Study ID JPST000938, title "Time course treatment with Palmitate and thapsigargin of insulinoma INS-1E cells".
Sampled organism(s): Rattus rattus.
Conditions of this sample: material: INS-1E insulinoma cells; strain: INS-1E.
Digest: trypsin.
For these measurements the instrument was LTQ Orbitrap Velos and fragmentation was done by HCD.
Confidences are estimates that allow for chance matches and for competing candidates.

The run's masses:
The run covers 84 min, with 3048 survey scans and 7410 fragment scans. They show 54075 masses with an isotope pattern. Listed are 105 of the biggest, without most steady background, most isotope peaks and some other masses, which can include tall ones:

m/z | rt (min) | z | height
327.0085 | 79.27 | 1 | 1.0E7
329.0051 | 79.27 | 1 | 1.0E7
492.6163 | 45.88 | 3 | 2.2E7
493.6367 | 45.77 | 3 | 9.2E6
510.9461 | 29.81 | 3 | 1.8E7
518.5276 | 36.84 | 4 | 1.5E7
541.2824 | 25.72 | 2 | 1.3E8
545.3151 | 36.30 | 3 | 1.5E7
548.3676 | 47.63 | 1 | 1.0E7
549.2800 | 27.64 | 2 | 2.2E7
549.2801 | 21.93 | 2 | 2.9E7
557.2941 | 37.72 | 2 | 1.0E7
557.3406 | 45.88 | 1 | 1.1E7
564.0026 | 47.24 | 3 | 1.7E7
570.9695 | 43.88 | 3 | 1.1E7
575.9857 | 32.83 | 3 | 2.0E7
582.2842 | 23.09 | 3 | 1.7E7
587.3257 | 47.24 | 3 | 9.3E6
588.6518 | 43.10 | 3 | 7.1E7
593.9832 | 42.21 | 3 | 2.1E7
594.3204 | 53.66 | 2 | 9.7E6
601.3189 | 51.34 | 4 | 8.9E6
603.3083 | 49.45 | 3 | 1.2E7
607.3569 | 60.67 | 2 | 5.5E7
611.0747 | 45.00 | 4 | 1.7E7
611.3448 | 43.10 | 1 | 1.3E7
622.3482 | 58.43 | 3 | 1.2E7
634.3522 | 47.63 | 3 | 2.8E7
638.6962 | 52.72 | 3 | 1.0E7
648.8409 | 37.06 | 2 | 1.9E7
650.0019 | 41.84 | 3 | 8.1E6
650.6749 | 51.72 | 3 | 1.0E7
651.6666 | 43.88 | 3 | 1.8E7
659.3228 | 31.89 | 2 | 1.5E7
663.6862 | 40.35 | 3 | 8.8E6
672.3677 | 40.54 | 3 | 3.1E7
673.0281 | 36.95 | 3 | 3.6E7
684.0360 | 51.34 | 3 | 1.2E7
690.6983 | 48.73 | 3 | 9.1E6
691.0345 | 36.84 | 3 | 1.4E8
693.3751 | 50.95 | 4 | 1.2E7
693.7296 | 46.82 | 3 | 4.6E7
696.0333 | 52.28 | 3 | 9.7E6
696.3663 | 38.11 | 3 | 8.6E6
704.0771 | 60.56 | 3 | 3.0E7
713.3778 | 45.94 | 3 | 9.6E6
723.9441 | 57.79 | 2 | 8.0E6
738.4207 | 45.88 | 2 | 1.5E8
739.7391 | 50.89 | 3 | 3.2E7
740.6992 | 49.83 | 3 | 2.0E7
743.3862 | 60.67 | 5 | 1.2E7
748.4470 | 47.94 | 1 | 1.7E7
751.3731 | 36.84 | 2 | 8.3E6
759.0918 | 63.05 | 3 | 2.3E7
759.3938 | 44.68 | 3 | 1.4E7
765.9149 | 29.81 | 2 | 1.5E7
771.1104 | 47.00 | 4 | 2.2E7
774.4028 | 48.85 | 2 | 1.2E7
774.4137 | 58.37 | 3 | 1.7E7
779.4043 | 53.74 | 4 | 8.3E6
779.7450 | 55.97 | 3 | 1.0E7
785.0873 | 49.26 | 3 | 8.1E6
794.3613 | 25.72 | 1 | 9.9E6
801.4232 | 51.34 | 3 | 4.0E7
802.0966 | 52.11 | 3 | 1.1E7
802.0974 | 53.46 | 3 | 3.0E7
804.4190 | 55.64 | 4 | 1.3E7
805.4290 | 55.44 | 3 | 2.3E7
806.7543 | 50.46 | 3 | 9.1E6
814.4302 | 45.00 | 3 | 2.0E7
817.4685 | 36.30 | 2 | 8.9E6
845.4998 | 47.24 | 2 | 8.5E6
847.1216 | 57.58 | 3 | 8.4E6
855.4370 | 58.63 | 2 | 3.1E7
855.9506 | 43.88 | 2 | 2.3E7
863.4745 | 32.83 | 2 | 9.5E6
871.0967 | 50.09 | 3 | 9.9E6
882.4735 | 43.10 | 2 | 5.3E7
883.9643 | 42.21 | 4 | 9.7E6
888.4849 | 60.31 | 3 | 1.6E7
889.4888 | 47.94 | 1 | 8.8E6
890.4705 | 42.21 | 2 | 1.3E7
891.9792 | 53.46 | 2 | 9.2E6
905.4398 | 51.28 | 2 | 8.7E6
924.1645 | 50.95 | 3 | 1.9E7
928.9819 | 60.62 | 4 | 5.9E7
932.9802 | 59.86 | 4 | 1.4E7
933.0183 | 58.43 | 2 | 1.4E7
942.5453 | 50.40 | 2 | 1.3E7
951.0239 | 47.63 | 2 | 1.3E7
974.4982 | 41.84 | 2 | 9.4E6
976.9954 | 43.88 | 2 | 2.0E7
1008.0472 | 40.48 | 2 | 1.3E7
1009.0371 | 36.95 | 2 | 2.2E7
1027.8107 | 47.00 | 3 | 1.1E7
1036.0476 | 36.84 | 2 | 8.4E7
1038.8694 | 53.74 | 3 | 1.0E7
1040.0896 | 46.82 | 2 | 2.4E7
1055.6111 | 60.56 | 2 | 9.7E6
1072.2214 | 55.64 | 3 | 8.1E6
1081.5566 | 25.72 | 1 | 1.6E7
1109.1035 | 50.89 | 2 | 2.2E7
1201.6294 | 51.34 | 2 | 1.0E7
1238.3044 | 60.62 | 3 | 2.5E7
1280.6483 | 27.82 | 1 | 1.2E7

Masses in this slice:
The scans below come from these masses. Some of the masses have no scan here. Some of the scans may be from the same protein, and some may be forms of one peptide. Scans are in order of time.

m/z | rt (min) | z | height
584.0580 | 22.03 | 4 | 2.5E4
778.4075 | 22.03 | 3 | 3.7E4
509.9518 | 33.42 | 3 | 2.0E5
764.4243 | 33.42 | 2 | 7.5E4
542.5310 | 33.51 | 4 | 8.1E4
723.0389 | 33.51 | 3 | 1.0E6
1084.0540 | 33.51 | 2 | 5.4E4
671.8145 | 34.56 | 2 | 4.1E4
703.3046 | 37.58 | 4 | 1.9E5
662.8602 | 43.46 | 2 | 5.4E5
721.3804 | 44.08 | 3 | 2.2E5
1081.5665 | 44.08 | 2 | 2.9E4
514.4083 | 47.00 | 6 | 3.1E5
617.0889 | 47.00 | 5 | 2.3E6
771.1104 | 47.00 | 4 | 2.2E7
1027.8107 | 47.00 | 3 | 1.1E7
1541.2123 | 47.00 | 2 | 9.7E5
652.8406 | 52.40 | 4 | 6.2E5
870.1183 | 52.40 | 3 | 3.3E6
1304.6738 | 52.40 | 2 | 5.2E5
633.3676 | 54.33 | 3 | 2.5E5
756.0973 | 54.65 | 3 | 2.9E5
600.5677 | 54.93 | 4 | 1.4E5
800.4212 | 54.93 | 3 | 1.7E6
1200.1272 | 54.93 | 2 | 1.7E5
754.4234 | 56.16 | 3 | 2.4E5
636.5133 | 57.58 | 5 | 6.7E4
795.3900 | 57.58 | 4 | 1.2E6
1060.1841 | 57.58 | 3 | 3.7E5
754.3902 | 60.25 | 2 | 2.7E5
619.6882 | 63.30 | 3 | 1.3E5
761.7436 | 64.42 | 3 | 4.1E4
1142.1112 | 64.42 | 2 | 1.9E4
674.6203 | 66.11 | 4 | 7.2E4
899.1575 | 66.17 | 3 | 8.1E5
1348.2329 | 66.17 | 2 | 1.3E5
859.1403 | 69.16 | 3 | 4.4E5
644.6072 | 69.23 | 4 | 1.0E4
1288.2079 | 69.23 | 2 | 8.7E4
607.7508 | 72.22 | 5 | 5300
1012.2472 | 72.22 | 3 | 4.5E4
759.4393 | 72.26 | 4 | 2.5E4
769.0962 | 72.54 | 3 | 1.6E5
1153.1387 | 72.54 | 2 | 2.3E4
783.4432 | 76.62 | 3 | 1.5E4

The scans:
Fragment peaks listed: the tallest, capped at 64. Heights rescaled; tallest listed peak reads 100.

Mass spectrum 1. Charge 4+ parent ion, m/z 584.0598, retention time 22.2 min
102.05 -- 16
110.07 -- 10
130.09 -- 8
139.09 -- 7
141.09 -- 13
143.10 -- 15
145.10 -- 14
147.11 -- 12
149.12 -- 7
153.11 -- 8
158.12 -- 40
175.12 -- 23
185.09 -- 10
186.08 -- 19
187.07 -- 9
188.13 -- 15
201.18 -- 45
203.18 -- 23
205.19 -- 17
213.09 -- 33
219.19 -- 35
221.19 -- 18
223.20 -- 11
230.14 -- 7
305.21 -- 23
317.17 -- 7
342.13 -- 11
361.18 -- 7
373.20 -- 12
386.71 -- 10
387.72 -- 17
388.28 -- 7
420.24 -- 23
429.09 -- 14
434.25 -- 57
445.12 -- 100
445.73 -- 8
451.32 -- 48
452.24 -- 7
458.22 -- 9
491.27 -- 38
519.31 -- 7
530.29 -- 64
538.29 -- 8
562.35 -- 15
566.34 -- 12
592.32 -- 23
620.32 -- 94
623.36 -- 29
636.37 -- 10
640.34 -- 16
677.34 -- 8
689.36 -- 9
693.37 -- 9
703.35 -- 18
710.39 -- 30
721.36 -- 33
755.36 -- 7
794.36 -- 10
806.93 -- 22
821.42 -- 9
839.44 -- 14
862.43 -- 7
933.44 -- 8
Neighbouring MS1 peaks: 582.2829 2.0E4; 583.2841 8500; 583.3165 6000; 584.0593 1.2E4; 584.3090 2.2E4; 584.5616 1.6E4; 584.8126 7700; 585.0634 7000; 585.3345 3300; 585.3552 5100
Proposed peptide: (+304.21)-EGETPDEK(+304.21)ESGDK(+304.21) (99%)
Fragment annotation: 451.32 -> y1; 566.34 -> y2; 623.36 -> y3; 710.39 -> y4; 839.44 -> y5; 636.37 -> y6^2+; 806.93 -> y9^2+; 538.29 -> y9^3+; 434.25 -> b1; 491.27 -> b2; 620.32 -> b3; 721.36 -> b4; 933.44 -> b6; 693.37 -> y4-NH3; 821.42 -> y5-H2O; 703.35 -> b4-H2O; 592.32 -> a3; 342.13 -> int. PDE; 102.05 -> immonium E; 305.21 -> whole tag

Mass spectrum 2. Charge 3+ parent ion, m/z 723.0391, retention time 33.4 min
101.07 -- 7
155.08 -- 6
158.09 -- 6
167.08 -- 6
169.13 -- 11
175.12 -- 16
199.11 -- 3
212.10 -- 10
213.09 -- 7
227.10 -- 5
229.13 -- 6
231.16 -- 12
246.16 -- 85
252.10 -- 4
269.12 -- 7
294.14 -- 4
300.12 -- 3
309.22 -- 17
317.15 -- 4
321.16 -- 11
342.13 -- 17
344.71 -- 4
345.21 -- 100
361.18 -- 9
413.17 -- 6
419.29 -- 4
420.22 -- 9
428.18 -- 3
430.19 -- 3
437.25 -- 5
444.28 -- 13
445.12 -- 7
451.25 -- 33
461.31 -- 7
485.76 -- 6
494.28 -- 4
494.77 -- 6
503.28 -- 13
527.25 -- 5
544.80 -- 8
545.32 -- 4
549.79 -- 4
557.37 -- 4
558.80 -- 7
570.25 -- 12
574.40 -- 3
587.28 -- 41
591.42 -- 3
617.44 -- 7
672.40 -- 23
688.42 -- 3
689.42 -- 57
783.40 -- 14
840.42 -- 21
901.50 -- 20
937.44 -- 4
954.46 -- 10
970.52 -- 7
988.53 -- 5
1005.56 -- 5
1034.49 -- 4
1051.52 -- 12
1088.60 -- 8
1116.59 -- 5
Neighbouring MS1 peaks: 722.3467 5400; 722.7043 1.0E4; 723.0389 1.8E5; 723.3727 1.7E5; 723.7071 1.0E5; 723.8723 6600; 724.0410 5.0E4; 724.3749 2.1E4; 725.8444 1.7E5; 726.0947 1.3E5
Proposed peptide: (+304.21)-RLDPDSQPNGPVPEDAR (99%)
Fragment annotation: 175.12 -> y1; 246.16 -> y2; 361.18 -> y3; 587.28 -> y5; 294.14 -> y5^2+; 783.40 -> y7; 840.42 -> y8; 954.46 -> y9; 1051.52 -> y10; 461.31 -> b1; 231.16 -> b1^2+; 574.40 -> b2; 689.42 -> b3; 345.21 -> b3^2+; 901.50 -> b5; 451.25 -> b5^2+; 988.53 -> b6; 494.77 -> b6^2+; 1116.59 -> b7; 558.80 -> b7^2+; 158.09 -> y1-NH3; 229.13 -> y2-NH3; 570.25 -> y5-NH3; 937.44 -> y9-NH3; 1034.49 -> y10-NH3; 557.37 -> b2-NH3; 672.40 -> b3-NH3; 970.52 -> b6-H2O; 485.76 -> b6-H2O^2+; 549.79 -> b7-H2O^2+; 1088.60 -> a7; 155.08 -> int. GP; 199.11 -> int. PE-CO; 212.10 -> int. PN; 213.09 -> int. DP; 227.10 -> int. PE; 269.12 -> int. PNG; 300.12 -> int. PDS; 342.13 -> int. PED; 413.17 -> int. PEDA; 428.18 -> int. PDSQ; 101.07 -> immonium Q

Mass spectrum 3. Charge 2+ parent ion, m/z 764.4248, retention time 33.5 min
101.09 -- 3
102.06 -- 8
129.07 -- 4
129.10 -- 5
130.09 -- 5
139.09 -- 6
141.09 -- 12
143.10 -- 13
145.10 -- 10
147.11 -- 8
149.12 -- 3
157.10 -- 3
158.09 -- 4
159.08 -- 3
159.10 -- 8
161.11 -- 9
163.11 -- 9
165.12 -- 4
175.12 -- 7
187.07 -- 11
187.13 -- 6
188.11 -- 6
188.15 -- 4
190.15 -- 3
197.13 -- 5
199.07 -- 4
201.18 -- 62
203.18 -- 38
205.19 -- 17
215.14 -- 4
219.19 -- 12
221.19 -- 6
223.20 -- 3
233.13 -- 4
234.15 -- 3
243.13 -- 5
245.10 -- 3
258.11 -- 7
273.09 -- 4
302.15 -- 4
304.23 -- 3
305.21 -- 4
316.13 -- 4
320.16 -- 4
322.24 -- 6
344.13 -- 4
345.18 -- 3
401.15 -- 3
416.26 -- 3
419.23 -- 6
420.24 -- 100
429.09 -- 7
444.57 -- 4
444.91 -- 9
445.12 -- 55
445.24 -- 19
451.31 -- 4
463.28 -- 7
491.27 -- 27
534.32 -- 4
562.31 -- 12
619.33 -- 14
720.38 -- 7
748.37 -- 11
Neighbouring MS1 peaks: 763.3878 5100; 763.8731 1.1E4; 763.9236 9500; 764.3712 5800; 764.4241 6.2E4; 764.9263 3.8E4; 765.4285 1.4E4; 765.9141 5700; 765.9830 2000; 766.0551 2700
Proposed peptide: (+304.21)-DAAGELESK(+304.21) (99%)
Fragment annotation: 451.31 -> y1; 420.24 -> b1; 491.27 -> b2; 562.31 -> b3; 619.33 -> b4; 748.37 -> b5; 463.28 -> a2; 534.32 -> a3; 720.38 -> a5; 258.11 -> int. AGE; 102.06 -> immonium E; 305.21 -> whole tag

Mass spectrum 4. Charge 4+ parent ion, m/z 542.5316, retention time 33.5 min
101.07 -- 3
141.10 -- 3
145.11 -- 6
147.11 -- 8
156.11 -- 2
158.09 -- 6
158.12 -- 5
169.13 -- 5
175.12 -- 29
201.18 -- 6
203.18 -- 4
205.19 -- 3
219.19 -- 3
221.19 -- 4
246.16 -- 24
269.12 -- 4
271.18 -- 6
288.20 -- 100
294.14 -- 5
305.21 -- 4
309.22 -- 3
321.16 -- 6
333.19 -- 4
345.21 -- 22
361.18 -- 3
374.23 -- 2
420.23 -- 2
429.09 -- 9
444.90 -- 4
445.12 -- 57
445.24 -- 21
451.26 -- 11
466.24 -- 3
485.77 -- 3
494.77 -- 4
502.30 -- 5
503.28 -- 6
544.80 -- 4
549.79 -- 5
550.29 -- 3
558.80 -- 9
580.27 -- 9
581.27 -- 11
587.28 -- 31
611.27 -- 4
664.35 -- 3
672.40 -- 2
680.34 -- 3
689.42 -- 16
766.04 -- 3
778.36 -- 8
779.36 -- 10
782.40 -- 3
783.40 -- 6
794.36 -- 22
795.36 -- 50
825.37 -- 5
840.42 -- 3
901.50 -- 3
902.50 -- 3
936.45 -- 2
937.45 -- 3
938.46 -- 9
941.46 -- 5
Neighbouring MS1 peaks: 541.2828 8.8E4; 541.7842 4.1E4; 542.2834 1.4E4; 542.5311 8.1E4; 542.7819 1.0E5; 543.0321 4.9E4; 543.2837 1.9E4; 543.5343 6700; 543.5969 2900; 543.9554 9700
The same neutral mass as scan 2, in a different charge state and at about the same time. Shared peaks include scan 2's b7^2+, y1, y2, y3, y5, y5^2+, y7 and y8.
Proposed peptide: (+304.21)-RLDPDSQPNGPVPEDAR (99%)
Fragment annotation: 175.12 -> y1; 246.16 -> y2; 361.18 -> y3; 587.28 -> y5; 294.14 -> y5^2+; 783.40 -> y7; 840.42 -> y8; 689.42 -> b3; 345.21 -> b3^2+; 901.50 -> b5; 451.26 -> b5^2+; 494.77 -> b6^2+; 558.80 -> b7^2+; 664.35 -> b9^2+; 158.09 -> y1-NH3; 936.45 -> y9-H2O; 937.45 -> y9-NH3; 672.40 -> b3-NH3; 485.77 -> b6-H2O^2+; 549.79 -> b7-H2O^2+; 550.29 -> b7-NH3^2+; 782.40 -> b12-NH3^2+; 269.12 -> int. PNG; 101.07 -> immonium Q; 305.21 -> whole tag; 902.50 -> b5 isotope

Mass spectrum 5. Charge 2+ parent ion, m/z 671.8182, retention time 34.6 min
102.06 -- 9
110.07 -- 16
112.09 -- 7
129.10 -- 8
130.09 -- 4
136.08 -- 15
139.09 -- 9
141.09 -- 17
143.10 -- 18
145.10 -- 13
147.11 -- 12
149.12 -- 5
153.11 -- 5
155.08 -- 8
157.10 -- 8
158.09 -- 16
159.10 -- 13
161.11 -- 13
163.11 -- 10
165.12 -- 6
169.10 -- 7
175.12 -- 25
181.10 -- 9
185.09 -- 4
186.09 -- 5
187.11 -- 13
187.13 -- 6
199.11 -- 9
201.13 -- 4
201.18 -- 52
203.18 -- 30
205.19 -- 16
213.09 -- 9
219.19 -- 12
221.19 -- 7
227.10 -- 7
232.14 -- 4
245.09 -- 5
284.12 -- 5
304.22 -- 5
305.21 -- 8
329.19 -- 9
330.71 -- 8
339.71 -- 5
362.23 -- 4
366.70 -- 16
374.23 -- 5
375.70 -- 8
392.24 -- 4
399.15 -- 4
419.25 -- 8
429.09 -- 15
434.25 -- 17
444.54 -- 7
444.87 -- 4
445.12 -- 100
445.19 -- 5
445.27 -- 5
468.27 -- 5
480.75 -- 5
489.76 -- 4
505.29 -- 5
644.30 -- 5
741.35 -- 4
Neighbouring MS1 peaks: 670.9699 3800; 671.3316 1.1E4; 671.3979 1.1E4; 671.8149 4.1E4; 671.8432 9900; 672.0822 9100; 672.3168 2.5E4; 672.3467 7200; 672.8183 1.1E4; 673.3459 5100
Proposed peptide: unknown

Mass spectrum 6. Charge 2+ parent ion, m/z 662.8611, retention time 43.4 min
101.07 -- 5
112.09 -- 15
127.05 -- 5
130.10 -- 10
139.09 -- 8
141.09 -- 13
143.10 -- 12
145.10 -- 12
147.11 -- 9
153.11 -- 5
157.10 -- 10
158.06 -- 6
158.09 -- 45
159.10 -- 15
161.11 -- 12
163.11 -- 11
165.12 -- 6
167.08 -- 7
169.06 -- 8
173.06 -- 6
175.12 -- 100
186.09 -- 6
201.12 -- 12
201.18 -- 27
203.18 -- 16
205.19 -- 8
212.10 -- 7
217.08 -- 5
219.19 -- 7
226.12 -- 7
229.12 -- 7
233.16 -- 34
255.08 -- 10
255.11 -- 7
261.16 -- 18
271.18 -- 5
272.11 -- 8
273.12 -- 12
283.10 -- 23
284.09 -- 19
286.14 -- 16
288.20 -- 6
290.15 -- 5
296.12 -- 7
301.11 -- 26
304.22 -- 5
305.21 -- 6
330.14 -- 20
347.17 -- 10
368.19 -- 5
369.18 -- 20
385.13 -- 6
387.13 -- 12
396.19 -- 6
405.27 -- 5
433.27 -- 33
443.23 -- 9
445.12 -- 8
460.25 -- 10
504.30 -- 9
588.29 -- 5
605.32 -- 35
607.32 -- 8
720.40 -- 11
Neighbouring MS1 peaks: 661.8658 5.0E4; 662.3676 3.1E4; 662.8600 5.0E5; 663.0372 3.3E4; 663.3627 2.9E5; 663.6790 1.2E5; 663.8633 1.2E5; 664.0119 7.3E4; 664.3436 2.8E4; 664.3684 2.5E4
Proposed peptide: (+304.21)-QGDIFLGDR (99%)
Fragment annotation: 175.12 -> y1; 290.15 -> y2; 347.17 -> y3; 460.25 -> y4; 607.32 -> y5; 720.40 -> y6; 433.27 -> b1; 605.32 -> b3; 158.09 -> y1-NH3; 273.12 -> y2-NH3; 330.14 -> y3-NH3; 443.23 -> y4-NH3; 588.29 -> b3-NH3; 405.27 -> a1; 286.14 -> int. GDI; 101.07 -> immonium Q; 112.09 -> immonium R-NH3; 305.21 -> whole tag

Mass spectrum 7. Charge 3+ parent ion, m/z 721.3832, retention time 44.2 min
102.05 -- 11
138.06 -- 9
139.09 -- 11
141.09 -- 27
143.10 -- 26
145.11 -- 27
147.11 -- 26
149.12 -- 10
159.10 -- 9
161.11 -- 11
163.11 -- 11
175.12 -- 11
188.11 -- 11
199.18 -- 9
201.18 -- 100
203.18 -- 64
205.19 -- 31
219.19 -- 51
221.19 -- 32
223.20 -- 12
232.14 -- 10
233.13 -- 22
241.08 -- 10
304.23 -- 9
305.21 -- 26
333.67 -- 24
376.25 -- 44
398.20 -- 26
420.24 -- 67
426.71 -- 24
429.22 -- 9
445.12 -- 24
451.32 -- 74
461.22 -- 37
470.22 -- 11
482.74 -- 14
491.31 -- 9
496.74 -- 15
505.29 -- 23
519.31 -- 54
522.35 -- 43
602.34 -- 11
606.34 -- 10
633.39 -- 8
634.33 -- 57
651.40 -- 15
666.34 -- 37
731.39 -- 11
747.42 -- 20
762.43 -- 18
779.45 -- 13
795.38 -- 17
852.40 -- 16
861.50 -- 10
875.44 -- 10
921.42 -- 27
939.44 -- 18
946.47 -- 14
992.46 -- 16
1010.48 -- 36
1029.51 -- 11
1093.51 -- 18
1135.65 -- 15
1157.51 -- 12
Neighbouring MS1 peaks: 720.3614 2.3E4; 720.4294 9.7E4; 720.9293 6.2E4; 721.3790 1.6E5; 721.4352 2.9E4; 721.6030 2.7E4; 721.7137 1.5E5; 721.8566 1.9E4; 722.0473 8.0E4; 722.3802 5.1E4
Proposed peptide: (+304.21)-DVM(+15.99)EGSAM(+15.99)LIQEAK(+304.21) (99%)
Fragment annotation: 451.32 -> y1; 522.35 -> y2; 651.40 -> y3; 779.45 -> y4; 420.24 -> b1; 519.31 -> b2; 666.34 -> b3; 795.38 -> b4; 852.40 -> b5; 939.44 -> b6; 1010.48 -> b7; 1157.51 -> b8; 633.39 -> y3-H2O; 762.43 -> y4-NH3; 602.34 -> b3-CH4SO; 731.39 -> b4-CH4SO; 875.44 -> b6-CH4SO; 921.42 -> b6-H2O; 946.47 -> b7-CH4SO; 992.46 -> b7-H2O; 1093.51 -> b8-CH4SO; 491.31 -> a2; 102.05 -> immonium E; 305.21 -> whole tag

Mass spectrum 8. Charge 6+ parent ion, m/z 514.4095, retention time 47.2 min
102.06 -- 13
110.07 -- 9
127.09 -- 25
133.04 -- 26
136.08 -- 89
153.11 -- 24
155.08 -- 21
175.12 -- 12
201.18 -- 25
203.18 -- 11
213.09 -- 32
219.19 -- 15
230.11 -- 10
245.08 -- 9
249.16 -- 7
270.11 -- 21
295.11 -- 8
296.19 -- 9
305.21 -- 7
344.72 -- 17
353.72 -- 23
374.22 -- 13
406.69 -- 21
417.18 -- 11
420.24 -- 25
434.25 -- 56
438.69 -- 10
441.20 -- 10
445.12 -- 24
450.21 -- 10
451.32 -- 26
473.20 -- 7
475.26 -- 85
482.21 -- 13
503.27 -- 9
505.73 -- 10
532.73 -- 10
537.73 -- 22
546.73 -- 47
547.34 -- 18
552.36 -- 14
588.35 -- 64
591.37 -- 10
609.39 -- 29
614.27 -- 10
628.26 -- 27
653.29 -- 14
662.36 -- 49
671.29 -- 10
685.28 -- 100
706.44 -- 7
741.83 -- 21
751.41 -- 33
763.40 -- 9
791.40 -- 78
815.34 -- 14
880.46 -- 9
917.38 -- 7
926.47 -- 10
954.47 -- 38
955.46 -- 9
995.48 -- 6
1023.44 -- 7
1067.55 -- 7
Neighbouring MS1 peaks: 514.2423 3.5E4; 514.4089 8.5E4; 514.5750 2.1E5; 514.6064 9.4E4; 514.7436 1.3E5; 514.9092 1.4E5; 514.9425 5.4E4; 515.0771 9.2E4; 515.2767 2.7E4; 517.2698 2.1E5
Proposed peptide: (+304.21)-DM(+15.99)HGDSEYNIM(+15.99)FGPDIC(+57.02)GPGTK(+304.21) (99%)
Fragment annotation: 451.32 -> y1; 552.36 -> y2; 609.39 -> y3; 706.44 -> y4; 353.72 -> y4^2+; 995.48 -> y15^2+; 420.24 -> b1; 438.69 -> b5^2+; 482.21 -> b6^2+; 546.73 -> b7^2+; 628.26 -> b8^2+; 685.28 -> b9^2+; 741.83 -> b10^2+; 815.34 -> b11^2+; 917.38 -> b13^2+; 1023.44 -> b15^2+; 591.37 -> y3-H2O; 296.19 -> y3-H2O^2+; 344.72 -> y4-H2O^2+; 503.27 -> b2-CH4SO; 473.20 -> b6-H2O^2+; 537.73 -> b7-H2O^2+; 127.09 -> int. GP-CO; 155.08 -> int. GP; 213.09 -> int. PD; 270.11 -> int. GPD; 295.11 -> int. M(+15.99)F; 417.18 -> int. FGPD; 102.06 -> immonium E; 110.07 -> immonium H; 133.04 -> immonium C(cam); 136.08 -> immonium Y; 305.21 -> whole tag

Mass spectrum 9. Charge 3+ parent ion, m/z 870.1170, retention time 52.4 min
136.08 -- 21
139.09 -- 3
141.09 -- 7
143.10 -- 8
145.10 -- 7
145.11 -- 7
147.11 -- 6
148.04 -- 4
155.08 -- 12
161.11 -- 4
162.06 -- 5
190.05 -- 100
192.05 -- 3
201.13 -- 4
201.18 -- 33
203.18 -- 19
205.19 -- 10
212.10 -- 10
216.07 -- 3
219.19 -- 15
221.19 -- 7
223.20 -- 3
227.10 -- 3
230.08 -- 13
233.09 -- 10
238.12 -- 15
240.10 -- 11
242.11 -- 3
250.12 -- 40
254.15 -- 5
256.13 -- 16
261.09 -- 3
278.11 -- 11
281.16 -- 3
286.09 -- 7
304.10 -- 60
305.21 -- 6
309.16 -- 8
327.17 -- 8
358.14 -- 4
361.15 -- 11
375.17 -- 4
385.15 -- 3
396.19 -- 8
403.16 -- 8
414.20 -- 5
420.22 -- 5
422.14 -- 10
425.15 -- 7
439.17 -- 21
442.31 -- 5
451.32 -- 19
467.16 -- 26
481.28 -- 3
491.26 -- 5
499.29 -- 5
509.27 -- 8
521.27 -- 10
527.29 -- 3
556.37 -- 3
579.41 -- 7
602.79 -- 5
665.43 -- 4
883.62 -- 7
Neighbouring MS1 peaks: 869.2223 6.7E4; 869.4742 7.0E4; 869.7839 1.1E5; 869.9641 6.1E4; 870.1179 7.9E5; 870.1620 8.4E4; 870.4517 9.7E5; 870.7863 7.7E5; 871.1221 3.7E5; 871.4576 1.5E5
Proposed peptide: (+42.01)-M(+15.99)NYM(+15.99)PGTASLIEDIDK(+304.21)K(+304.21) (90%)
Fragment annotation: 451.32 -> y1; 883.62 -> y2; 442.31 -> y2^2+; 556.37 -> y4^2+; 190.05 -> b1; 304.10 -> b2; 467.16 -> b3; 240.10 -> b2-CH4SO; 286.09 -> b2-H2O; 403.16 -> b3-CH4SO; 162.06 -> a1; 439.17 -> a3; 238.12 -> int. PGT-H2O; 256.13 -> int. PGT; 327.17 -> int. PGTA; 414.20 -> int. PGTAS; 425.15 -> int. NYM(+15.99); 527.29 -> int. PGTASL; 136.08 -> immonium Y; 305.21 -> whole tag

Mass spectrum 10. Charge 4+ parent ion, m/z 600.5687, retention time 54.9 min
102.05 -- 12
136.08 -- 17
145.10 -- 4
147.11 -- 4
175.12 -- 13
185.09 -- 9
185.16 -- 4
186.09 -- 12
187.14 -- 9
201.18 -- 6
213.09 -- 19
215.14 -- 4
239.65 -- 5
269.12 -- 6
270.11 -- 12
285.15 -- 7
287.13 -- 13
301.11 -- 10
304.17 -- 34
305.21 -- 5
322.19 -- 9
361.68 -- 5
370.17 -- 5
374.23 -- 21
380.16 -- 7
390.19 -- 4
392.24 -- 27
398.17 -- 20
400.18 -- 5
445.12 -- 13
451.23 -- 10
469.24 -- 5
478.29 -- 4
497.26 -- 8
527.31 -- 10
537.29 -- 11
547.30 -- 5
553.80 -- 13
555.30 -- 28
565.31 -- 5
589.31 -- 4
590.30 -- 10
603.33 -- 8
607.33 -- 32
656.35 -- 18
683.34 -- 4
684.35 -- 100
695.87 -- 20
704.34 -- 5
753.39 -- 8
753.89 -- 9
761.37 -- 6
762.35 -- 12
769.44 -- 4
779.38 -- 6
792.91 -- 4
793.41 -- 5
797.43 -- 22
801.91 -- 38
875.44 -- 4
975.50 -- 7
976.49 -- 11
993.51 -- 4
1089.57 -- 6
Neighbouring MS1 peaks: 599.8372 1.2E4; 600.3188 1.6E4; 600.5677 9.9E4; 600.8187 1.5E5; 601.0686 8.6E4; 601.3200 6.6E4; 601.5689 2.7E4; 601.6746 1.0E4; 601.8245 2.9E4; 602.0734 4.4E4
Proposed peptide: (+304.21)-SYELPDGQVITIGN(+0.98)ERFR (99%)
Fragment annotation: 175.12 -> y1; 322.19 -> y2; 478.29 -> y3; 239.65 -> y3^2+; 607.33 -> y4; 304.17 -> y4^2+; 361.68 -> y5^2+; 779.38 -> y6; 390.19 -> y6^2+; 993.51 -> y8; 497.26 -> y8^2+; 553.80 -> y9^2+; 603.33 -> y10^2+; 695.87 -> y12^2+; 753.39 -> y13^2+; 801.91 -> y14^2+; 392.24 -> b1; 555.30 -> b2; 684.35 -> b3; 797.43 -> b4; 589.31 -> y4-H2O; 590.30 -> y4-NH3; 704.34 -> y5-H2O; 761.37 -> y6-H2O; 762.35 -> y6-NH3; 875.44 -> y7-NH3; 975.50 -> y8-H2O; 976.49 -> y8-NH3; 1089.57 -> y9-NH3; 792.91 -> y14-H2O^2+; 537.29 -> b2-H2O; 527.31 -> a2; 656.35 -> a3; 769.44 -> a4; 185.09 -> int. PD-CO; 186.09 -> int. GQ; 187.14 -> int. IT-CO; 213.09 -> int. PD; 215.14 -> int. IT; 270.11 -> int. PDG; 285.15 -> int. GQV; 301.11 -> int. DGQ; 398.17 -> int. PDGQ; 400.18 -> int. DGQV; 102.05 -> immonium E; 136.08 -> immonium Y; 305.21 -> whole tag; 753.89 -> y13^2+ isotope; 793.41 -> y14-H2O^2+ isotope

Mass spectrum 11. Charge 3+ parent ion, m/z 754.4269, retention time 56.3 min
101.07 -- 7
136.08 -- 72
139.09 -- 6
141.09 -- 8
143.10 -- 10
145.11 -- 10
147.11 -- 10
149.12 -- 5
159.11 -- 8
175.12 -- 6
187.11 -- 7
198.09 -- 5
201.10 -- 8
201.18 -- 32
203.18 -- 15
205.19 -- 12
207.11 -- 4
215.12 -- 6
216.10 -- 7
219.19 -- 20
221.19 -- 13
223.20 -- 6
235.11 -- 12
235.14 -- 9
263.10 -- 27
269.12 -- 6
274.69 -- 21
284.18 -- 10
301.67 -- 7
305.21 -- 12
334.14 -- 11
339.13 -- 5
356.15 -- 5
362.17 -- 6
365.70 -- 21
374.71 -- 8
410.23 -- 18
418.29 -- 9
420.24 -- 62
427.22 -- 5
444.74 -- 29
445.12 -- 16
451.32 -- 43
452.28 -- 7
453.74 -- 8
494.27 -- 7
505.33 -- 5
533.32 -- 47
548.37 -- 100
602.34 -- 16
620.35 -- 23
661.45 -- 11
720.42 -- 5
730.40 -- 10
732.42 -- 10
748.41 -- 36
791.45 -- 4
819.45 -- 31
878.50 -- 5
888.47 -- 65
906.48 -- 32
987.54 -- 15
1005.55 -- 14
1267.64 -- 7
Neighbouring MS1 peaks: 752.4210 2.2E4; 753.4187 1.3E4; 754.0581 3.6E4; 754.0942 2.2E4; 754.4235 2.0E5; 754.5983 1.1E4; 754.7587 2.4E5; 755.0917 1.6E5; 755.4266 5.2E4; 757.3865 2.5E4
Proposed peptide: (+304.21)-DISEASVFNAYVLPK(+304.21) (99%)
Fragment annotation: 451.32 -> y1; 548.37 -> y2; 274.69 -> y2^2+; 661.45 -> y3; 420.24 -> b1; 533.32 -> b2; 620.35 -> b3; 1267.64 -> b9; 602.34 -> b3-H2O; 505.33 -> a2; 748.41 -> p-H2O^3+; 159.11 -> int. SV-CO; 187.11 -> int. SV; 207.11 -> int. AY-CO; 235.11 -> int. AY; 136.08 -> immonium Y; 305.21 -> whole tag

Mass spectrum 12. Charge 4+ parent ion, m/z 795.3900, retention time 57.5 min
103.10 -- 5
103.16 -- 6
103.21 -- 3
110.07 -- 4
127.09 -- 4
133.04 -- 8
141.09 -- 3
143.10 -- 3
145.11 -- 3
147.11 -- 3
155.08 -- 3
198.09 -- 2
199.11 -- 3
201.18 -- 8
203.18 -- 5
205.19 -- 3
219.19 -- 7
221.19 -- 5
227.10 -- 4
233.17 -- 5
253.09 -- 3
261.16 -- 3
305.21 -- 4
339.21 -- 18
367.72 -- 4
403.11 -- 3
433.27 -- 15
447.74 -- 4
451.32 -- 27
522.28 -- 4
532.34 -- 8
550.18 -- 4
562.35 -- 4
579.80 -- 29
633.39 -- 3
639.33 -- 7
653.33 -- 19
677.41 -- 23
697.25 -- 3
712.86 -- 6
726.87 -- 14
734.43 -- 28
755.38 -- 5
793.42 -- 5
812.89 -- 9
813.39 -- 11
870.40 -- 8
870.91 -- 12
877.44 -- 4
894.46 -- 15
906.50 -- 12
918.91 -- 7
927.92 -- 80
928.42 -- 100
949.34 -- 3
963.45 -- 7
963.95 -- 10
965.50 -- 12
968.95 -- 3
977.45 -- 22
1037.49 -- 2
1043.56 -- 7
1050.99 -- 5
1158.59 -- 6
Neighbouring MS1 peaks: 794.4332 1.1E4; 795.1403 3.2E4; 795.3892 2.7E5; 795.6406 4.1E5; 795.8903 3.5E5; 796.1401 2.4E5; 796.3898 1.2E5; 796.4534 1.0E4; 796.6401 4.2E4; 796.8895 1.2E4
Proposed peptide: (+304.21)-QVTC(+57.02)LHDFFGDDDVFIAC(+57.02)GPEK(+304.21) (99%)
Fragment annotation: 451.32 -> y1; 677.41 -> y3; 339.21 -> y3^2+; 734.43 -> y4; 367.72 -> y4^2+; 894.46 -> y5; 447.74 -> y5^2+; 965.50 -> y6; 433.27 -> b1; 532.34 -> b2; 633.39 -> b3; 793.42 -> b4; 906.50 -> b5; 1043.56 -> b6; 522.28 -> b6^2+; 1158.59 -> b7; 579.80 -> b7^2+; 653.33 -> b8^2+; 726.87 -> b9^2+; 755.38 -> b10^2+; 812.89 -> b11^2+; 870.40 -> b12^2+; 927.92 -> b13^2+; 977.45 -> b14^2+; 1050.99 -> b15^2+; 562.35 -> y2-H2O; 877.44 -> y5-NH3; 918.91 -> b13-H2O^2+; 127.09 -> int. GP-CO; 155.08 -> int. GP; 199.11 -> int. PE-CO; 227.10 -> int. PE; 233.17 -> int. FI-CO; 253.09 -> int. HD; 261.16 -> int. FI; 403.11 -> int. GDDD; 110.07 -> immonium H; 133.04 -> immonium C(cam); 305.21 -> whole tag; 813.39 -> b11^2+ isotope; 870.91 -> b12^2+ isotope; 928.42 -> b13^2+ isotope

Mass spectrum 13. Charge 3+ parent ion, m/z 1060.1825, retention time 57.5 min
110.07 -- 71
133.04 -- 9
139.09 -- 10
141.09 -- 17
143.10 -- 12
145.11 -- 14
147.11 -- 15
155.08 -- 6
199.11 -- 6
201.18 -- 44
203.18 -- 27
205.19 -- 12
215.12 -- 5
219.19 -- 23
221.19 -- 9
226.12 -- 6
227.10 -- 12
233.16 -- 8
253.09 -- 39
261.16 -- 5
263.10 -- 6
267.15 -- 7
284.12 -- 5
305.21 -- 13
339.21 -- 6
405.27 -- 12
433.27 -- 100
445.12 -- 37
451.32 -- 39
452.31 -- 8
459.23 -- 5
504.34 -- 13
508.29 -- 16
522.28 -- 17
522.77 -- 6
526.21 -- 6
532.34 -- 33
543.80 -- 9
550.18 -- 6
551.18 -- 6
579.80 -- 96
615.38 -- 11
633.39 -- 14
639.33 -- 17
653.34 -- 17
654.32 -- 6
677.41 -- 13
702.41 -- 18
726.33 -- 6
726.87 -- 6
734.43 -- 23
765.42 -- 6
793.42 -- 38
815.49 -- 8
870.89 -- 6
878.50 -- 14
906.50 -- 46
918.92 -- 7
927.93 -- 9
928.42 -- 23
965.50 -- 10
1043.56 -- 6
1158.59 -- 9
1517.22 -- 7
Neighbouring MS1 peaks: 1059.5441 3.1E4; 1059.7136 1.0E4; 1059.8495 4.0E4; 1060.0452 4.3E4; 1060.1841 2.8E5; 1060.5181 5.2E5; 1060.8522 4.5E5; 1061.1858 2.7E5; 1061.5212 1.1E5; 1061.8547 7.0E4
The same neutral mass as scan 12, at another charge and at about the same time. The peaks in common include that scan's b8^2+, b9^2+, b13^2+, y1, y3, y3^2+, y4 and y6.
Proposed peptide: (+304.21)-QVTC(+57.02)LHDFFGDDDVFIAC(+57.02)GPEK(+304.21) (99%)
Fragment annotation: 451.32 -> y1; 677.41 -> y3; 339.21 -> y3^2+; 734.43 -> y4; 965.50 -> y6; 433.27 -> b1; 532.34 -> b2; 633.39 -> b3; 793.42 -> b4; 906.50 -> b5; 1043.56 -> b6; 522.28 -> b6^2+; 1158.59 -> b7; 579.80 -> b7^2+; 653.34 -> b8^2+; 726.87 -> b9^2+; 927.93 -> b13^2+; 928.42 -> y14-H2O^2+; 615.38 -> b3-H2O; 918.92 -> b13-H2O^2+; 405.27 -> a1; 504.34 -> a2; 765.42 -> a4; 878.50 -> a5; 155.08 -> int. GP; 199.11 -> int. PE-CO; 227.10 -> int. PE; 233.16 -> int. FI-CO; 253.09 -> int. HD; 261.16 -> int. FI; 263.10 -> int. DF; 284.12 -> int. GPE; 526.21 -> int. C(+57.02)LHD; 110.07 -> immonium H; 133.04 -> immonium C(cam); 305.21 -> whole tag; 452.31 -> y1 isotope; 522.77 -> b6^2+ isotope

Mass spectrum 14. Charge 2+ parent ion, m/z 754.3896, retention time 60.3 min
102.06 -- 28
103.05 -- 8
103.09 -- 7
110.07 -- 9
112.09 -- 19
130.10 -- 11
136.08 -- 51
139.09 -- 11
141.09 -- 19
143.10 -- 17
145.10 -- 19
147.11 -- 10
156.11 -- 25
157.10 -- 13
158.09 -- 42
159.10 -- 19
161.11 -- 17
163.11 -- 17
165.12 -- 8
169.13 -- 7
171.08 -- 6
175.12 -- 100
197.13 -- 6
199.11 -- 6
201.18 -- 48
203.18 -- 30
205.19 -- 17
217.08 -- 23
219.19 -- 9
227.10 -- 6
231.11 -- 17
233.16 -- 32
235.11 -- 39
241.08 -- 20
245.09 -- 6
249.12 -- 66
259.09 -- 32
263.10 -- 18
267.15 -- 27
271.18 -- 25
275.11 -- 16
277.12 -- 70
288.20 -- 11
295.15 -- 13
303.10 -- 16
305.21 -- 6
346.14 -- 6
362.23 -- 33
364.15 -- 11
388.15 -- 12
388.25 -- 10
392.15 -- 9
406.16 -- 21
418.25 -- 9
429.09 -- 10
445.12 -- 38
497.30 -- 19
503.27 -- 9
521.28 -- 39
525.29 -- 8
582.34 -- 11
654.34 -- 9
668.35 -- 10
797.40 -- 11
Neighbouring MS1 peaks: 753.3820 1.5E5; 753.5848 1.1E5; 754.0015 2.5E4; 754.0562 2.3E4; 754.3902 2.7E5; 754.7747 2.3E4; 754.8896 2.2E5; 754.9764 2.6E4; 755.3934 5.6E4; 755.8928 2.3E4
Proposed peptide: (+304.21)-TDFEEFFLR (99%)
Fragment annotation: 175.12 -> y1; 288.20 -> y2; 582.34 -> y4; 521.28 -> b2; 668.35 -> b3; 797.40 -> b4; 158.09 -> y1-NH3; 271.18 -> y2-NH3; 418.25 -> y3-NH3; 503.27 -> b2-H2O; 388.15 -> int. FEE-H2O; 392.15 -> int. DFE; 406.16 -> int. FEE; 102.06 -> immonium E; 112.09 -> immonium R-NH3; 305.21 -> whole tag

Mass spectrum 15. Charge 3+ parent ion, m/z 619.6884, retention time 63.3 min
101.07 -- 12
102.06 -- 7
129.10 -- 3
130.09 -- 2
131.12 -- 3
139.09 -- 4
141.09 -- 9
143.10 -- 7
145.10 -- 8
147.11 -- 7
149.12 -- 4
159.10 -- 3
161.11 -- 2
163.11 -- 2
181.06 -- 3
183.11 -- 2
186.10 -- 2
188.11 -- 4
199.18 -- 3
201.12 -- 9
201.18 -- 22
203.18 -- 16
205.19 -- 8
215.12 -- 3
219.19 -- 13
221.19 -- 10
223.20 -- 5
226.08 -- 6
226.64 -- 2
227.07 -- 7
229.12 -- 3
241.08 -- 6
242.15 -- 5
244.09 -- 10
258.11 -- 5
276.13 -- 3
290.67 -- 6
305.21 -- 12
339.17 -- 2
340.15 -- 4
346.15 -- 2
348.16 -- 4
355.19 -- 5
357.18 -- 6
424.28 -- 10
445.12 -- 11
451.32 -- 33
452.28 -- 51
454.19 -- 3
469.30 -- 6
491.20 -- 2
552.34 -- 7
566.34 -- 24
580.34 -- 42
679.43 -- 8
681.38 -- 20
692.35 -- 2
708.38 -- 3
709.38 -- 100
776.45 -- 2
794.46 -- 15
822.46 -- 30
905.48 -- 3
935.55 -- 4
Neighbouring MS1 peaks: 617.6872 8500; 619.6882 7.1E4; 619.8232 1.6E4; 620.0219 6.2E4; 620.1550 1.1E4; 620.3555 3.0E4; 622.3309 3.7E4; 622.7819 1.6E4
Proposed peptide: (+304.21)-FQELLQDLDK(+304.21) (99%)
Fragment annotation: 451.32 -> y1; 566.34 -> y2; 679.43 -> y3; 452.28 -> b1; 580.34 -> b2; 709.38 -> b3; 822.46 -> b4; 935.55 -> b5; 905.48 -> y5-NH3; 692.35 -> b3-NH3; 424.28 -> a1; 552.34 -> a2; 681.38 -> a3; 794.46 -> a4; 201.12 -> int. DL-CO; 229.12 -> int. DL; 242.15 -> int. LQ; 244.09 -> int. QD; 258.11 -> int. QE; 357.18 -> int. LQD; 101.07 -> immonium Q; 102.06 -> immonium E; 305.21 -> whole tag

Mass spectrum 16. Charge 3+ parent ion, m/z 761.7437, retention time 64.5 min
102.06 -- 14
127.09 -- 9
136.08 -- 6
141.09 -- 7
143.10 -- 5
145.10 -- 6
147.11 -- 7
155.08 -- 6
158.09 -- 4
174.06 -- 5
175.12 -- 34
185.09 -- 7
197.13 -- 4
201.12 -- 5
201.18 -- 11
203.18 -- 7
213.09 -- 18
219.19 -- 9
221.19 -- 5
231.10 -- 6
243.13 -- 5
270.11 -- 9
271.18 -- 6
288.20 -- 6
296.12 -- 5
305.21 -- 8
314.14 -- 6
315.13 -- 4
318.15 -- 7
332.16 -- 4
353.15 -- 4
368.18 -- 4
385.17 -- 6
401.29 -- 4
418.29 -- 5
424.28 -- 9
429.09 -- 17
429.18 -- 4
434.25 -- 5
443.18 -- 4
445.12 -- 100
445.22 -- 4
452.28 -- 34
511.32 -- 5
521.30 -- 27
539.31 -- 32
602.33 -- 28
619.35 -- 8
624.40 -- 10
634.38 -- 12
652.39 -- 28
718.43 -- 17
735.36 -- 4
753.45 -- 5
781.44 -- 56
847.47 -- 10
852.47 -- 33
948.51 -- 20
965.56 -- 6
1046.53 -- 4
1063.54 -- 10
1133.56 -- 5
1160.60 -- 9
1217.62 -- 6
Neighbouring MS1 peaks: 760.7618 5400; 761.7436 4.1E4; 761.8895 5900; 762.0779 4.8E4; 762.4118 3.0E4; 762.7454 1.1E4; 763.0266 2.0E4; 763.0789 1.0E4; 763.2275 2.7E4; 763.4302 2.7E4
Proposed peptide: (+304.21)-FSLEALTGPDTEVW(+31.99)LIR (90%)
Fragment annotation: 175.12 -> y1; 288.20 -> y2; 401.29 -> y3; 619.35 -> y4; 718.43 -> y5; 847.47 -> y6; 948.51 -> y7; 1063.54 -> y8; 1160.60 -> y9; 1217.62 -> y10; 452.28 -> b1; 539.31 -> b2; 652.39 -> b3; 781.44 -> b4; 852.47 -> b5; 965.56 -> b6; 158.09 -> y1-NH3; 271.18 -> y2-NH3; 602.33 -> y4-NH3; 521.30 -> b2-H2O; 634.38 -> b3-H2O; 424.28 -> a1; 511.32 -> a2; 624.40 -> a3; 753.45 -> a4; 127.09 -> int. GP-CO; 155.08 -> int. GP; 185.09 -> int. PD-CO; 201.12 -> int. SL; 213.09 -> int. PD; 231.10 -> int. TE; 243.13 -> int. LE; 270.11 -> int. GPD; 296.12 -> int. PDT-H2O; 314.14 -> int. PDT; 318.15 -> int. VW(+31.99); 332.16 -> int. W(+31.99)L; 443.18 -> int. PDTE; 102.06 -> immonium E; 305.21 -> whole tag

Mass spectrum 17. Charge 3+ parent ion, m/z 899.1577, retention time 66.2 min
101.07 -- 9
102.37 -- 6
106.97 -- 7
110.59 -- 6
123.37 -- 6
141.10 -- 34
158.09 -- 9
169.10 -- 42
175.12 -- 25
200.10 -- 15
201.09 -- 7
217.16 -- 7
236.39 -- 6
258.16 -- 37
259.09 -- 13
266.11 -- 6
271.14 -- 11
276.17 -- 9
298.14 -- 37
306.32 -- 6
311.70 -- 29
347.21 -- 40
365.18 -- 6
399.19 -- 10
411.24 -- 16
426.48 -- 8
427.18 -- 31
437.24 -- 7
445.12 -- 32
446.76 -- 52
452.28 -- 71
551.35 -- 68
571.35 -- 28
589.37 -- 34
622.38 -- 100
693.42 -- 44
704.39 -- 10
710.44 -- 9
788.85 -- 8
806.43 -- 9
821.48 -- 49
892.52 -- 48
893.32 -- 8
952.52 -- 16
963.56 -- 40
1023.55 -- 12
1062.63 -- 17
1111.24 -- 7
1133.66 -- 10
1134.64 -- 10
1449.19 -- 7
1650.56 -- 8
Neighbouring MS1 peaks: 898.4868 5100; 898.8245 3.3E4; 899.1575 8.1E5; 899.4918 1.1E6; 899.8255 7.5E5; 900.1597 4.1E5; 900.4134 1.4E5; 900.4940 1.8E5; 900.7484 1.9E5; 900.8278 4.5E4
Proposed peptide: (+304.21)-FVAAQAAVAPAEELAFTDSLITR (99%)
Fragment annotation: 175.12 -> y1; 276.17 -> y2; 589.37 -> y5; 704.39 -> y6; 952.52 -> y8; 1023.55 -> y9; 452.28 -> b1; 551.35 -> b2; 622.38 -> b3; 693.42 -> b4; 821.48 -> b5; 892.52 -> b6; 963.56 -> b7; 1062.63 -> b8; 1133.66 -> b9; 158.09 -> y1-NH3; 258.16 -> y2-H2O; 571.35 -> y5-H2O; 141.10 -> int. AP-CO; 169.10 -> int. AP; 200.10 -> int. AQ; 201.09 -> int. AE; 259.09 -> int. EE; 271.14 -> int. AAQ; 298.14 -> int. PAE; 427.18 -> int. PAEE; 101.07 -> immonium Q

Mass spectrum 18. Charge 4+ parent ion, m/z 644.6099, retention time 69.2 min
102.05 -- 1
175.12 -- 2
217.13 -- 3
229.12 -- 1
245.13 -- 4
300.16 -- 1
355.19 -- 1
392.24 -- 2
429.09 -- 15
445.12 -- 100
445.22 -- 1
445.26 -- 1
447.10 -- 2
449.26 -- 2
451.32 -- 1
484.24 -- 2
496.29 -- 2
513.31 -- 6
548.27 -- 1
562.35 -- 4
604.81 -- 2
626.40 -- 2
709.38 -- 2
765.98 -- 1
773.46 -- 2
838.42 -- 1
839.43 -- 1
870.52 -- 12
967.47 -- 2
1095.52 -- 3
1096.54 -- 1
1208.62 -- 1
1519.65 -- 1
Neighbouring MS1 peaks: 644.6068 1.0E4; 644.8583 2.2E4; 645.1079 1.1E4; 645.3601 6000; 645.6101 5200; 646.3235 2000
Proposed peptide: (+304.21)-SGIM(+15.99)EEQLLDAVVPFLPLQR (99%)
Fragment annotation: 175.12 -> y1; 513.31 -> y4; 626.40 -> y5; 773.46 -> y6; 870.52 -> y7; 392.24 -> b1; 449.26 -> b2; 562.35 -> b3; 709.38 -> b4; 838.42 -> b5; 967.47 -> b6; 1095.52 -> b7; 1208.62 -> b8; 496.29 -> y4-NH3; 300.16 -> int. LDA; 102.05 -> immonium E; 1096.54 -> b7 isotope

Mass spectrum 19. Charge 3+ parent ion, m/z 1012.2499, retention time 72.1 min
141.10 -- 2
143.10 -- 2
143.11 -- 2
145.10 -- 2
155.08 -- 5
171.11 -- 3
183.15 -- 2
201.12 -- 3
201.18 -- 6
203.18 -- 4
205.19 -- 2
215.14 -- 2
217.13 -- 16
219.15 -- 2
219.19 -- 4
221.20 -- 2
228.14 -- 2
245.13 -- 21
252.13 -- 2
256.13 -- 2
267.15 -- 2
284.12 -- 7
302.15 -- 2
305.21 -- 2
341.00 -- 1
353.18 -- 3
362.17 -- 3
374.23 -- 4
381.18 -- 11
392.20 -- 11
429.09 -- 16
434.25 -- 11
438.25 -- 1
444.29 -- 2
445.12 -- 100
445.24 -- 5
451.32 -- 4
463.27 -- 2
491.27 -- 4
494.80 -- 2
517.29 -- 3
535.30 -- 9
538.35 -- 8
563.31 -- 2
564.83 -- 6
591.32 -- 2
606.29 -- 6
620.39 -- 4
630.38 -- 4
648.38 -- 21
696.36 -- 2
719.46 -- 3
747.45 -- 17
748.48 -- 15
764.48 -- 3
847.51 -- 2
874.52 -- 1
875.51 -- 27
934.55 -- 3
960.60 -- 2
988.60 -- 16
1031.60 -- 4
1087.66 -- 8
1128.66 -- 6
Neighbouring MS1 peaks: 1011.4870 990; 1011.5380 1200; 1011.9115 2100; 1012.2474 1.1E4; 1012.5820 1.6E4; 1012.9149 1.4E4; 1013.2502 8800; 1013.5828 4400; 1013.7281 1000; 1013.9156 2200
Proposed peptide: (+304.21)-ETLVQLVPFFVDITPPGEPLSK(+304.21) (99%)
Fragment annotation: 451.32 -> y1; 538.35 -> y2; 748.48 -> y4; 934.55 -> y6; 1031.60 -> y7; 1128.66 -> y8; 564.83 -> y8^2+; 434.25 -> b1; 535.30 -> b2; 648.38 -> b3; 747.45 -> b4; 875.51 -> b5; 988.60 -> b6; 1087.66 -> b7; 517.29 -> b2-H2O; 630.38 -> b3-H2O; 620.39 -> a3; 719.46 -> a4; 847.51 -> a5; 960.60 -> a6; 252.13 -> int. PPG; 284.12 -> int. PGE; 353.18 -> int. TPPG; 362.17 -> int. FVD; 381.18 -> int. PPGE; 392.20 -> int. PFF; 491.27 -> int. VPFF; 591.32 -> int. PPGEPL; 606.29 -> int. PFFVD; 305.21 -> whole tag

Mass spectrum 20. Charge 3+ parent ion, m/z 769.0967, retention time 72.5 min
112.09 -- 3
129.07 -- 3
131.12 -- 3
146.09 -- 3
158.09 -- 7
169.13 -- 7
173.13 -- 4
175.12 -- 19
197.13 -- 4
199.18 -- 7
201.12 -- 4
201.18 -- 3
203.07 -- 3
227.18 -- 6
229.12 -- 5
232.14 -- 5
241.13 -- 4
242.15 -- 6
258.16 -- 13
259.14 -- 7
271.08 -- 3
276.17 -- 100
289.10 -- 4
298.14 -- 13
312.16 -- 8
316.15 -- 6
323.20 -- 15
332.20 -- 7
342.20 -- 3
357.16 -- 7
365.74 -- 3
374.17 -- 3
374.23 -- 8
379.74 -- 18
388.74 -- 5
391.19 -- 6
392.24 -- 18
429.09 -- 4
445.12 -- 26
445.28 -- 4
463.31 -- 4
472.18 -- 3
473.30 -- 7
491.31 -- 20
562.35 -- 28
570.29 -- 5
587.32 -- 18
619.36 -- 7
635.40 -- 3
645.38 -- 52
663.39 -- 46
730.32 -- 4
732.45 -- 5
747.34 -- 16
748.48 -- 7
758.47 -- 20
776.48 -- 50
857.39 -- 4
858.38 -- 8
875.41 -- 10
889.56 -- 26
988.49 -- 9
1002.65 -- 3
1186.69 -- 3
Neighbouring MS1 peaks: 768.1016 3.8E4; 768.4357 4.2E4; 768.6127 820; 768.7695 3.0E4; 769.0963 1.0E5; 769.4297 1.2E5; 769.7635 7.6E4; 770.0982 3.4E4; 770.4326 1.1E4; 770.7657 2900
Proposed peptide: (+304.21)-SVATLILDSLLQC(+57.02)PVDTR (99%)
Fragment annotation: 175.12 -> y1; 276.17 -> y2; 391.19 -> y3; 587.32 -> y5; 747.34 -> y6; 875.41 -> y7; 988.49 -> y8; 392.24 -> b1; 491.31 -> b2; 562.35 -> b3; 663.39 -> b4; 776.48 -> b5; 889.56 -> b6; 1002.65 -> b7; 158.09 -> y1-NH3; 258.16 -> y2-H2O; 259.14 -> y2-NH3; 570.29 -> y5-NH3; 730.32 -> y6-NH3; 857.39 -> y7-H2O; 858.38 -> y7-NH3; 473.30 -> b2-H2O; 645.38 -> b4-H2O; 758.47 -> b5-H2O; 1186.69 -> b9-H2O; 463.31 -> a2; 635.40 -> a4; 748.48 -> a5; 169.13 -> int. PV-CO; 173.13 -> int. SL-CO; 197.13 -> int. PV; 199.18 -> int. LI-CO; 201.12 -> int. SL; 203.07 -> int. DS; 227.18 -> int. LI; 229.12 -> int. LD; 242.15 -> int. LQ; 289.10 -> int. QC(+57.02); 298.14 -> int. LDS-H2O; 312.16 -> int. PVD; 316.15 -> int. LDS; 342.20 -> int. ILD; 357.16 -> int. C(+57.02)PV; 472.18 -> int. C(+57.02)PVD; 112.09 -> immonium R-NH3

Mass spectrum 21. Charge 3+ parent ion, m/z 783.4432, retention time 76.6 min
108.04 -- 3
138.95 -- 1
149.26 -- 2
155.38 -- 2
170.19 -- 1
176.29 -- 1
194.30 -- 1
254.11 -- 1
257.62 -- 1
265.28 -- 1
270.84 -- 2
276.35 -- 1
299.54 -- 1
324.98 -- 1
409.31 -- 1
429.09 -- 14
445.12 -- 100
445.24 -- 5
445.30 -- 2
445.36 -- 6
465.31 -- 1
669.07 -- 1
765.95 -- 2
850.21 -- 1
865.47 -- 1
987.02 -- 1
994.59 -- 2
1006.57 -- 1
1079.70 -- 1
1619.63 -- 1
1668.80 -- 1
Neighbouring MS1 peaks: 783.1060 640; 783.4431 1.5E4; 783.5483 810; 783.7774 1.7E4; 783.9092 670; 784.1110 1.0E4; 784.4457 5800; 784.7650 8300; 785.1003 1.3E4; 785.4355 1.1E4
Proposed peptide: no reliable match

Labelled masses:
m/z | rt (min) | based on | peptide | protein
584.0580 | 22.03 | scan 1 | (+304.21)-EGETPDEK(+304.21)ESGDK(+304.21) | Hyou1
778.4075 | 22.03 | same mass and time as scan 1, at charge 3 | (+304.21)-EGETPDEK(+304.21)ESGDK(+304.21) | Hyou1
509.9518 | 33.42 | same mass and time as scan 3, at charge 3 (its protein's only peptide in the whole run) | (+304.21)-DAAGELESK(+304.21) | Chka (rests on one peptide)
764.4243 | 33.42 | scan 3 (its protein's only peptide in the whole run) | (+304.21)-DAAGELESK(+304.21) | Chka (rests on one peptide)
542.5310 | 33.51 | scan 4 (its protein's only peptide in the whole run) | (+304.21)-RLDPDSQPNGPVPEDAR | Protein FAM246A-like (A0A8I6AW96) (rests on one peptide)
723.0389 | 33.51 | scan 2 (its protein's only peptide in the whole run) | (+304.21)-RLDPDSQPNGPVPEDAR | Protein FAM246A-like (A0A8I6AW96) (rests on one peptide)
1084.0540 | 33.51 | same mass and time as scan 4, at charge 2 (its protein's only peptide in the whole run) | (+304.21)-RLDPDSQPNGPVPEDAR | Protein FAM246A-like (A0A8I6AW96) (rests on one peptide)
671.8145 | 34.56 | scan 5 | unlabelled | -
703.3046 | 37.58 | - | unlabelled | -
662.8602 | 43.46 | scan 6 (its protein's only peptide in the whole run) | (+304.21)-QGDIFLGDR | Kdm2a (rests on one peptide)
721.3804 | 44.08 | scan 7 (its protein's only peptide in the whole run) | (+304.21)-DVM(+15.99)EGSAM(+15.99)LIQEAK(+304.21) | Tln2 (rests on one peptide)
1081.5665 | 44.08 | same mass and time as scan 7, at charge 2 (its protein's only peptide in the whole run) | (+304.21)-DVM(+15.99)EGSAM(+15.99)LIQEAK(+304.21) | Tln2 (rests on one peptide)
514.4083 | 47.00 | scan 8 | (+304.21)-DM(+15.99)HGDSEYNIM(+15.99)FGPDIC(+57.02)GPGTK(+304.21) | Calr
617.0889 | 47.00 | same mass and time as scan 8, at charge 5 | (+304.21)-DM(+15.99)HGDSEYNIM(+15.99)FGPDIC(+57.02)GPGTK(+304.21) | Calr
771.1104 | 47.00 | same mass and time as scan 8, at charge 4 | (+304.21)-DM(+15.99)HGDSEYNIM(+15.99)FGPDIC(+57.02)GPGTK(+304.21) | Calr
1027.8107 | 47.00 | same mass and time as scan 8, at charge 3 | (+304.21)-DM(+15.99)HGDSEYNIM(+15.99)FGPDIC(+57.02)GPGTK(+304.21) | Calr
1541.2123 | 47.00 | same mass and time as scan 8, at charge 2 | (+304.21)-DM(+15.99)HGDSEYNIM(+15.99)FGPDIC(+57.02)GPGTK(+304.21) | Calr
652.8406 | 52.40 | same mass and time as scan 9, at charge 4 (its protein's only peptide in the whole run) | (+42.01)-M(+15.99)NYM(+15.99)PGTASLIEDIDK(+304.21)K(+304.21) | Lsm1 (rests on one peptide)
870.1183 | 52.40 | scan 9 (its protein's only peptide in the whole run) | (+42.01)-M(+15.99)NYM(+15.99)PGTASLIEDIDK(+304.21)K(+304.21) | Lsm1 (rests on one peptide)
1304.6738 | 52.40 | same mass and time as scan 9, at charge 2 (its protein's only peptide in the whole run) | (+42.01)-M(+15.99)NYM(+15.99)PGTASLIEDIDK(+304.21)K(+304.21) | Lsm1 (rests on one peptide)
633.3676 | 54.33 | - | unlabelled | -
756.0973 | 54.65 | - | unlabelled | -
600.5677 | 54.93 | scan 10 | (+304.21)-SYELPDGQVITIGN(+0.98)ERFR | Actg1 (or a close relative)
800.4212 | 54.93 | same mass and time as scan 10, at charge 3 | (+304.21)-SYELPDGQVITIGN(+0.98)ERFR | Actg1 (or a close relative)
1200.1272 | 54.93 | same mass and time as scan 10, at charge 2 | (+304.21)-SYELPDGQVITIGN(+0.98)ERFR | Actg1 (or a close relative)
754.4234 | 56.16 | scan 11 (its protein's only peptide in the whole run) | (+304.21)-DISEASVFNAYVLPK(+304.21) | 40S ribosomal protein S26 (A6J2G7) (rests on one peptide)
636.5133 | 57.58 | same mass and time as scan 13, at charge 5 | (+304.21)-QVTC(+57.02)LHDFFGDDDVFIAC(+57.02)GPEK(+304.21) | Dcx
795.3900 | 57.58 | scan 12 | (+304.21)-QVTC(+57.02)LHDFFGDDDVFIAC(+57.02)GPEK(+304.21) | Dcx
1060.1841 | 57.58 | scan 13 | (+304.21)-QVTC(+57.02)LHDFFGDDDVFIAC(+57.02)GPEK(+304.21) | Dcx
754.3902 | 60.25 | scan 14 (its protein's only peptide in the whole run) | (+304.21)-TDFEEFFLR | Uqcc1 (rests on one peptide)
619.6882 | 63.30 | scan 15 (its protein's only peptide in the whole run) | (+304.21)-FQELLQDLDK(+304.21) | Gadd45gip1 (rests on one peptide)
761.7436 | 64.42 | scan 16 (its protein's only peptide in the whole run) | (+304.21)-FSLEALTGPDTEVW(+31.99)LIR | Polr1g (rests on one peptide)
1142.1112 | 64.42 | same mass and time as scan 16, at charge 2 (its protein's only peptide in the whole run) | (+304.21)-FSLEALTGPDTEVW(+31.99)LIR | Polr1g (rests on one peptide)
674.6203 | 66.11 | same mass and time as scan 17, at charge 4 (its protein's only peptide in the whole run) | (+304.21)-FVAAQAAVAPAEELAFTDSLITR | Rabggta (rests on one peptide)
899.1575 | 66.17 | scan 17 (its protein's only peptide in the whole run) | (+304.21)-FVAAQAAVAPAEELAFTDSLITR | Rabggta (rests on one peptide)
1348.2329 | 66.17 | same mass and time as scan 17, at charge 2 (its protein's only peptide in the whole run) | (+304.21)-FVAAQAAVAPAEELAFTDSLITR | Rabggta (rests on one peptide)
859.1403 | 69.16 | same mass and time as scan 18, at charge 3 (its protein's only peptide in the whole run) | (+304.21)-SGIM(+15.99)EEQLLDAVVPFLPLQR | Tor2a (rests on one peptide)
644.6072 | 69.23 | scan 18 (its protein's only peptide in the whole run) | (+304.21)-SGIM(+15.99)EEQLLDAVVPFLPLQR | Tor2a (rests on one peptide)
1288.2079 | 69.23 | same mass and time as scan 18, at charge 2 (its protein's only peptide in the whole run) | (+304.21)-SGIM(+15.99)EEQLLDAVVPFLPLQR | Tor2a (rests on one peptide)
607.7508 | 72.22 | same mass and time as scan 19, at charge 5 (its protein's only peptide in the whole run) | (+304.21)-ETLVQLVPFFVDITPPGEPLSK(+304.21) | Tnfrsf17 (rests on one peptide)
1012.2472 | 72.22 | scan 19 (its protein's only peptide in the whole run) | (+304.21)-ETLVQLVPFFVDITPPGEPLSK(+304.21) | Tnfrsf17 (rests on one peptide)
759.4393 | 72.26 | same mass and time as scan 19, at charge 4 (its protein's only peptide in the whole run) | (+304.21)-ETLVQLVPFFVDITPPGEPLSK(+304.21) | Tnfrsf17 (rests on one peptide)
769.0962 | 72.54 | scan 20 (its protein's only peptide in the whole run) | (+304.21)-SVATLILDSLLQC(+57.02)PVDTR | Actr10 (rests on one peptide)
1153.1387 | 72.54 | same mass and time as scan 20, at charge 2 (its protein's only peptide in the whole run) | (+304.21)-SVATLILDSLLQC(+57.02)PVDTR | Actr10 (rests on one peptide)
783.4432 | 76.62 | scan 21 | unlabelled | -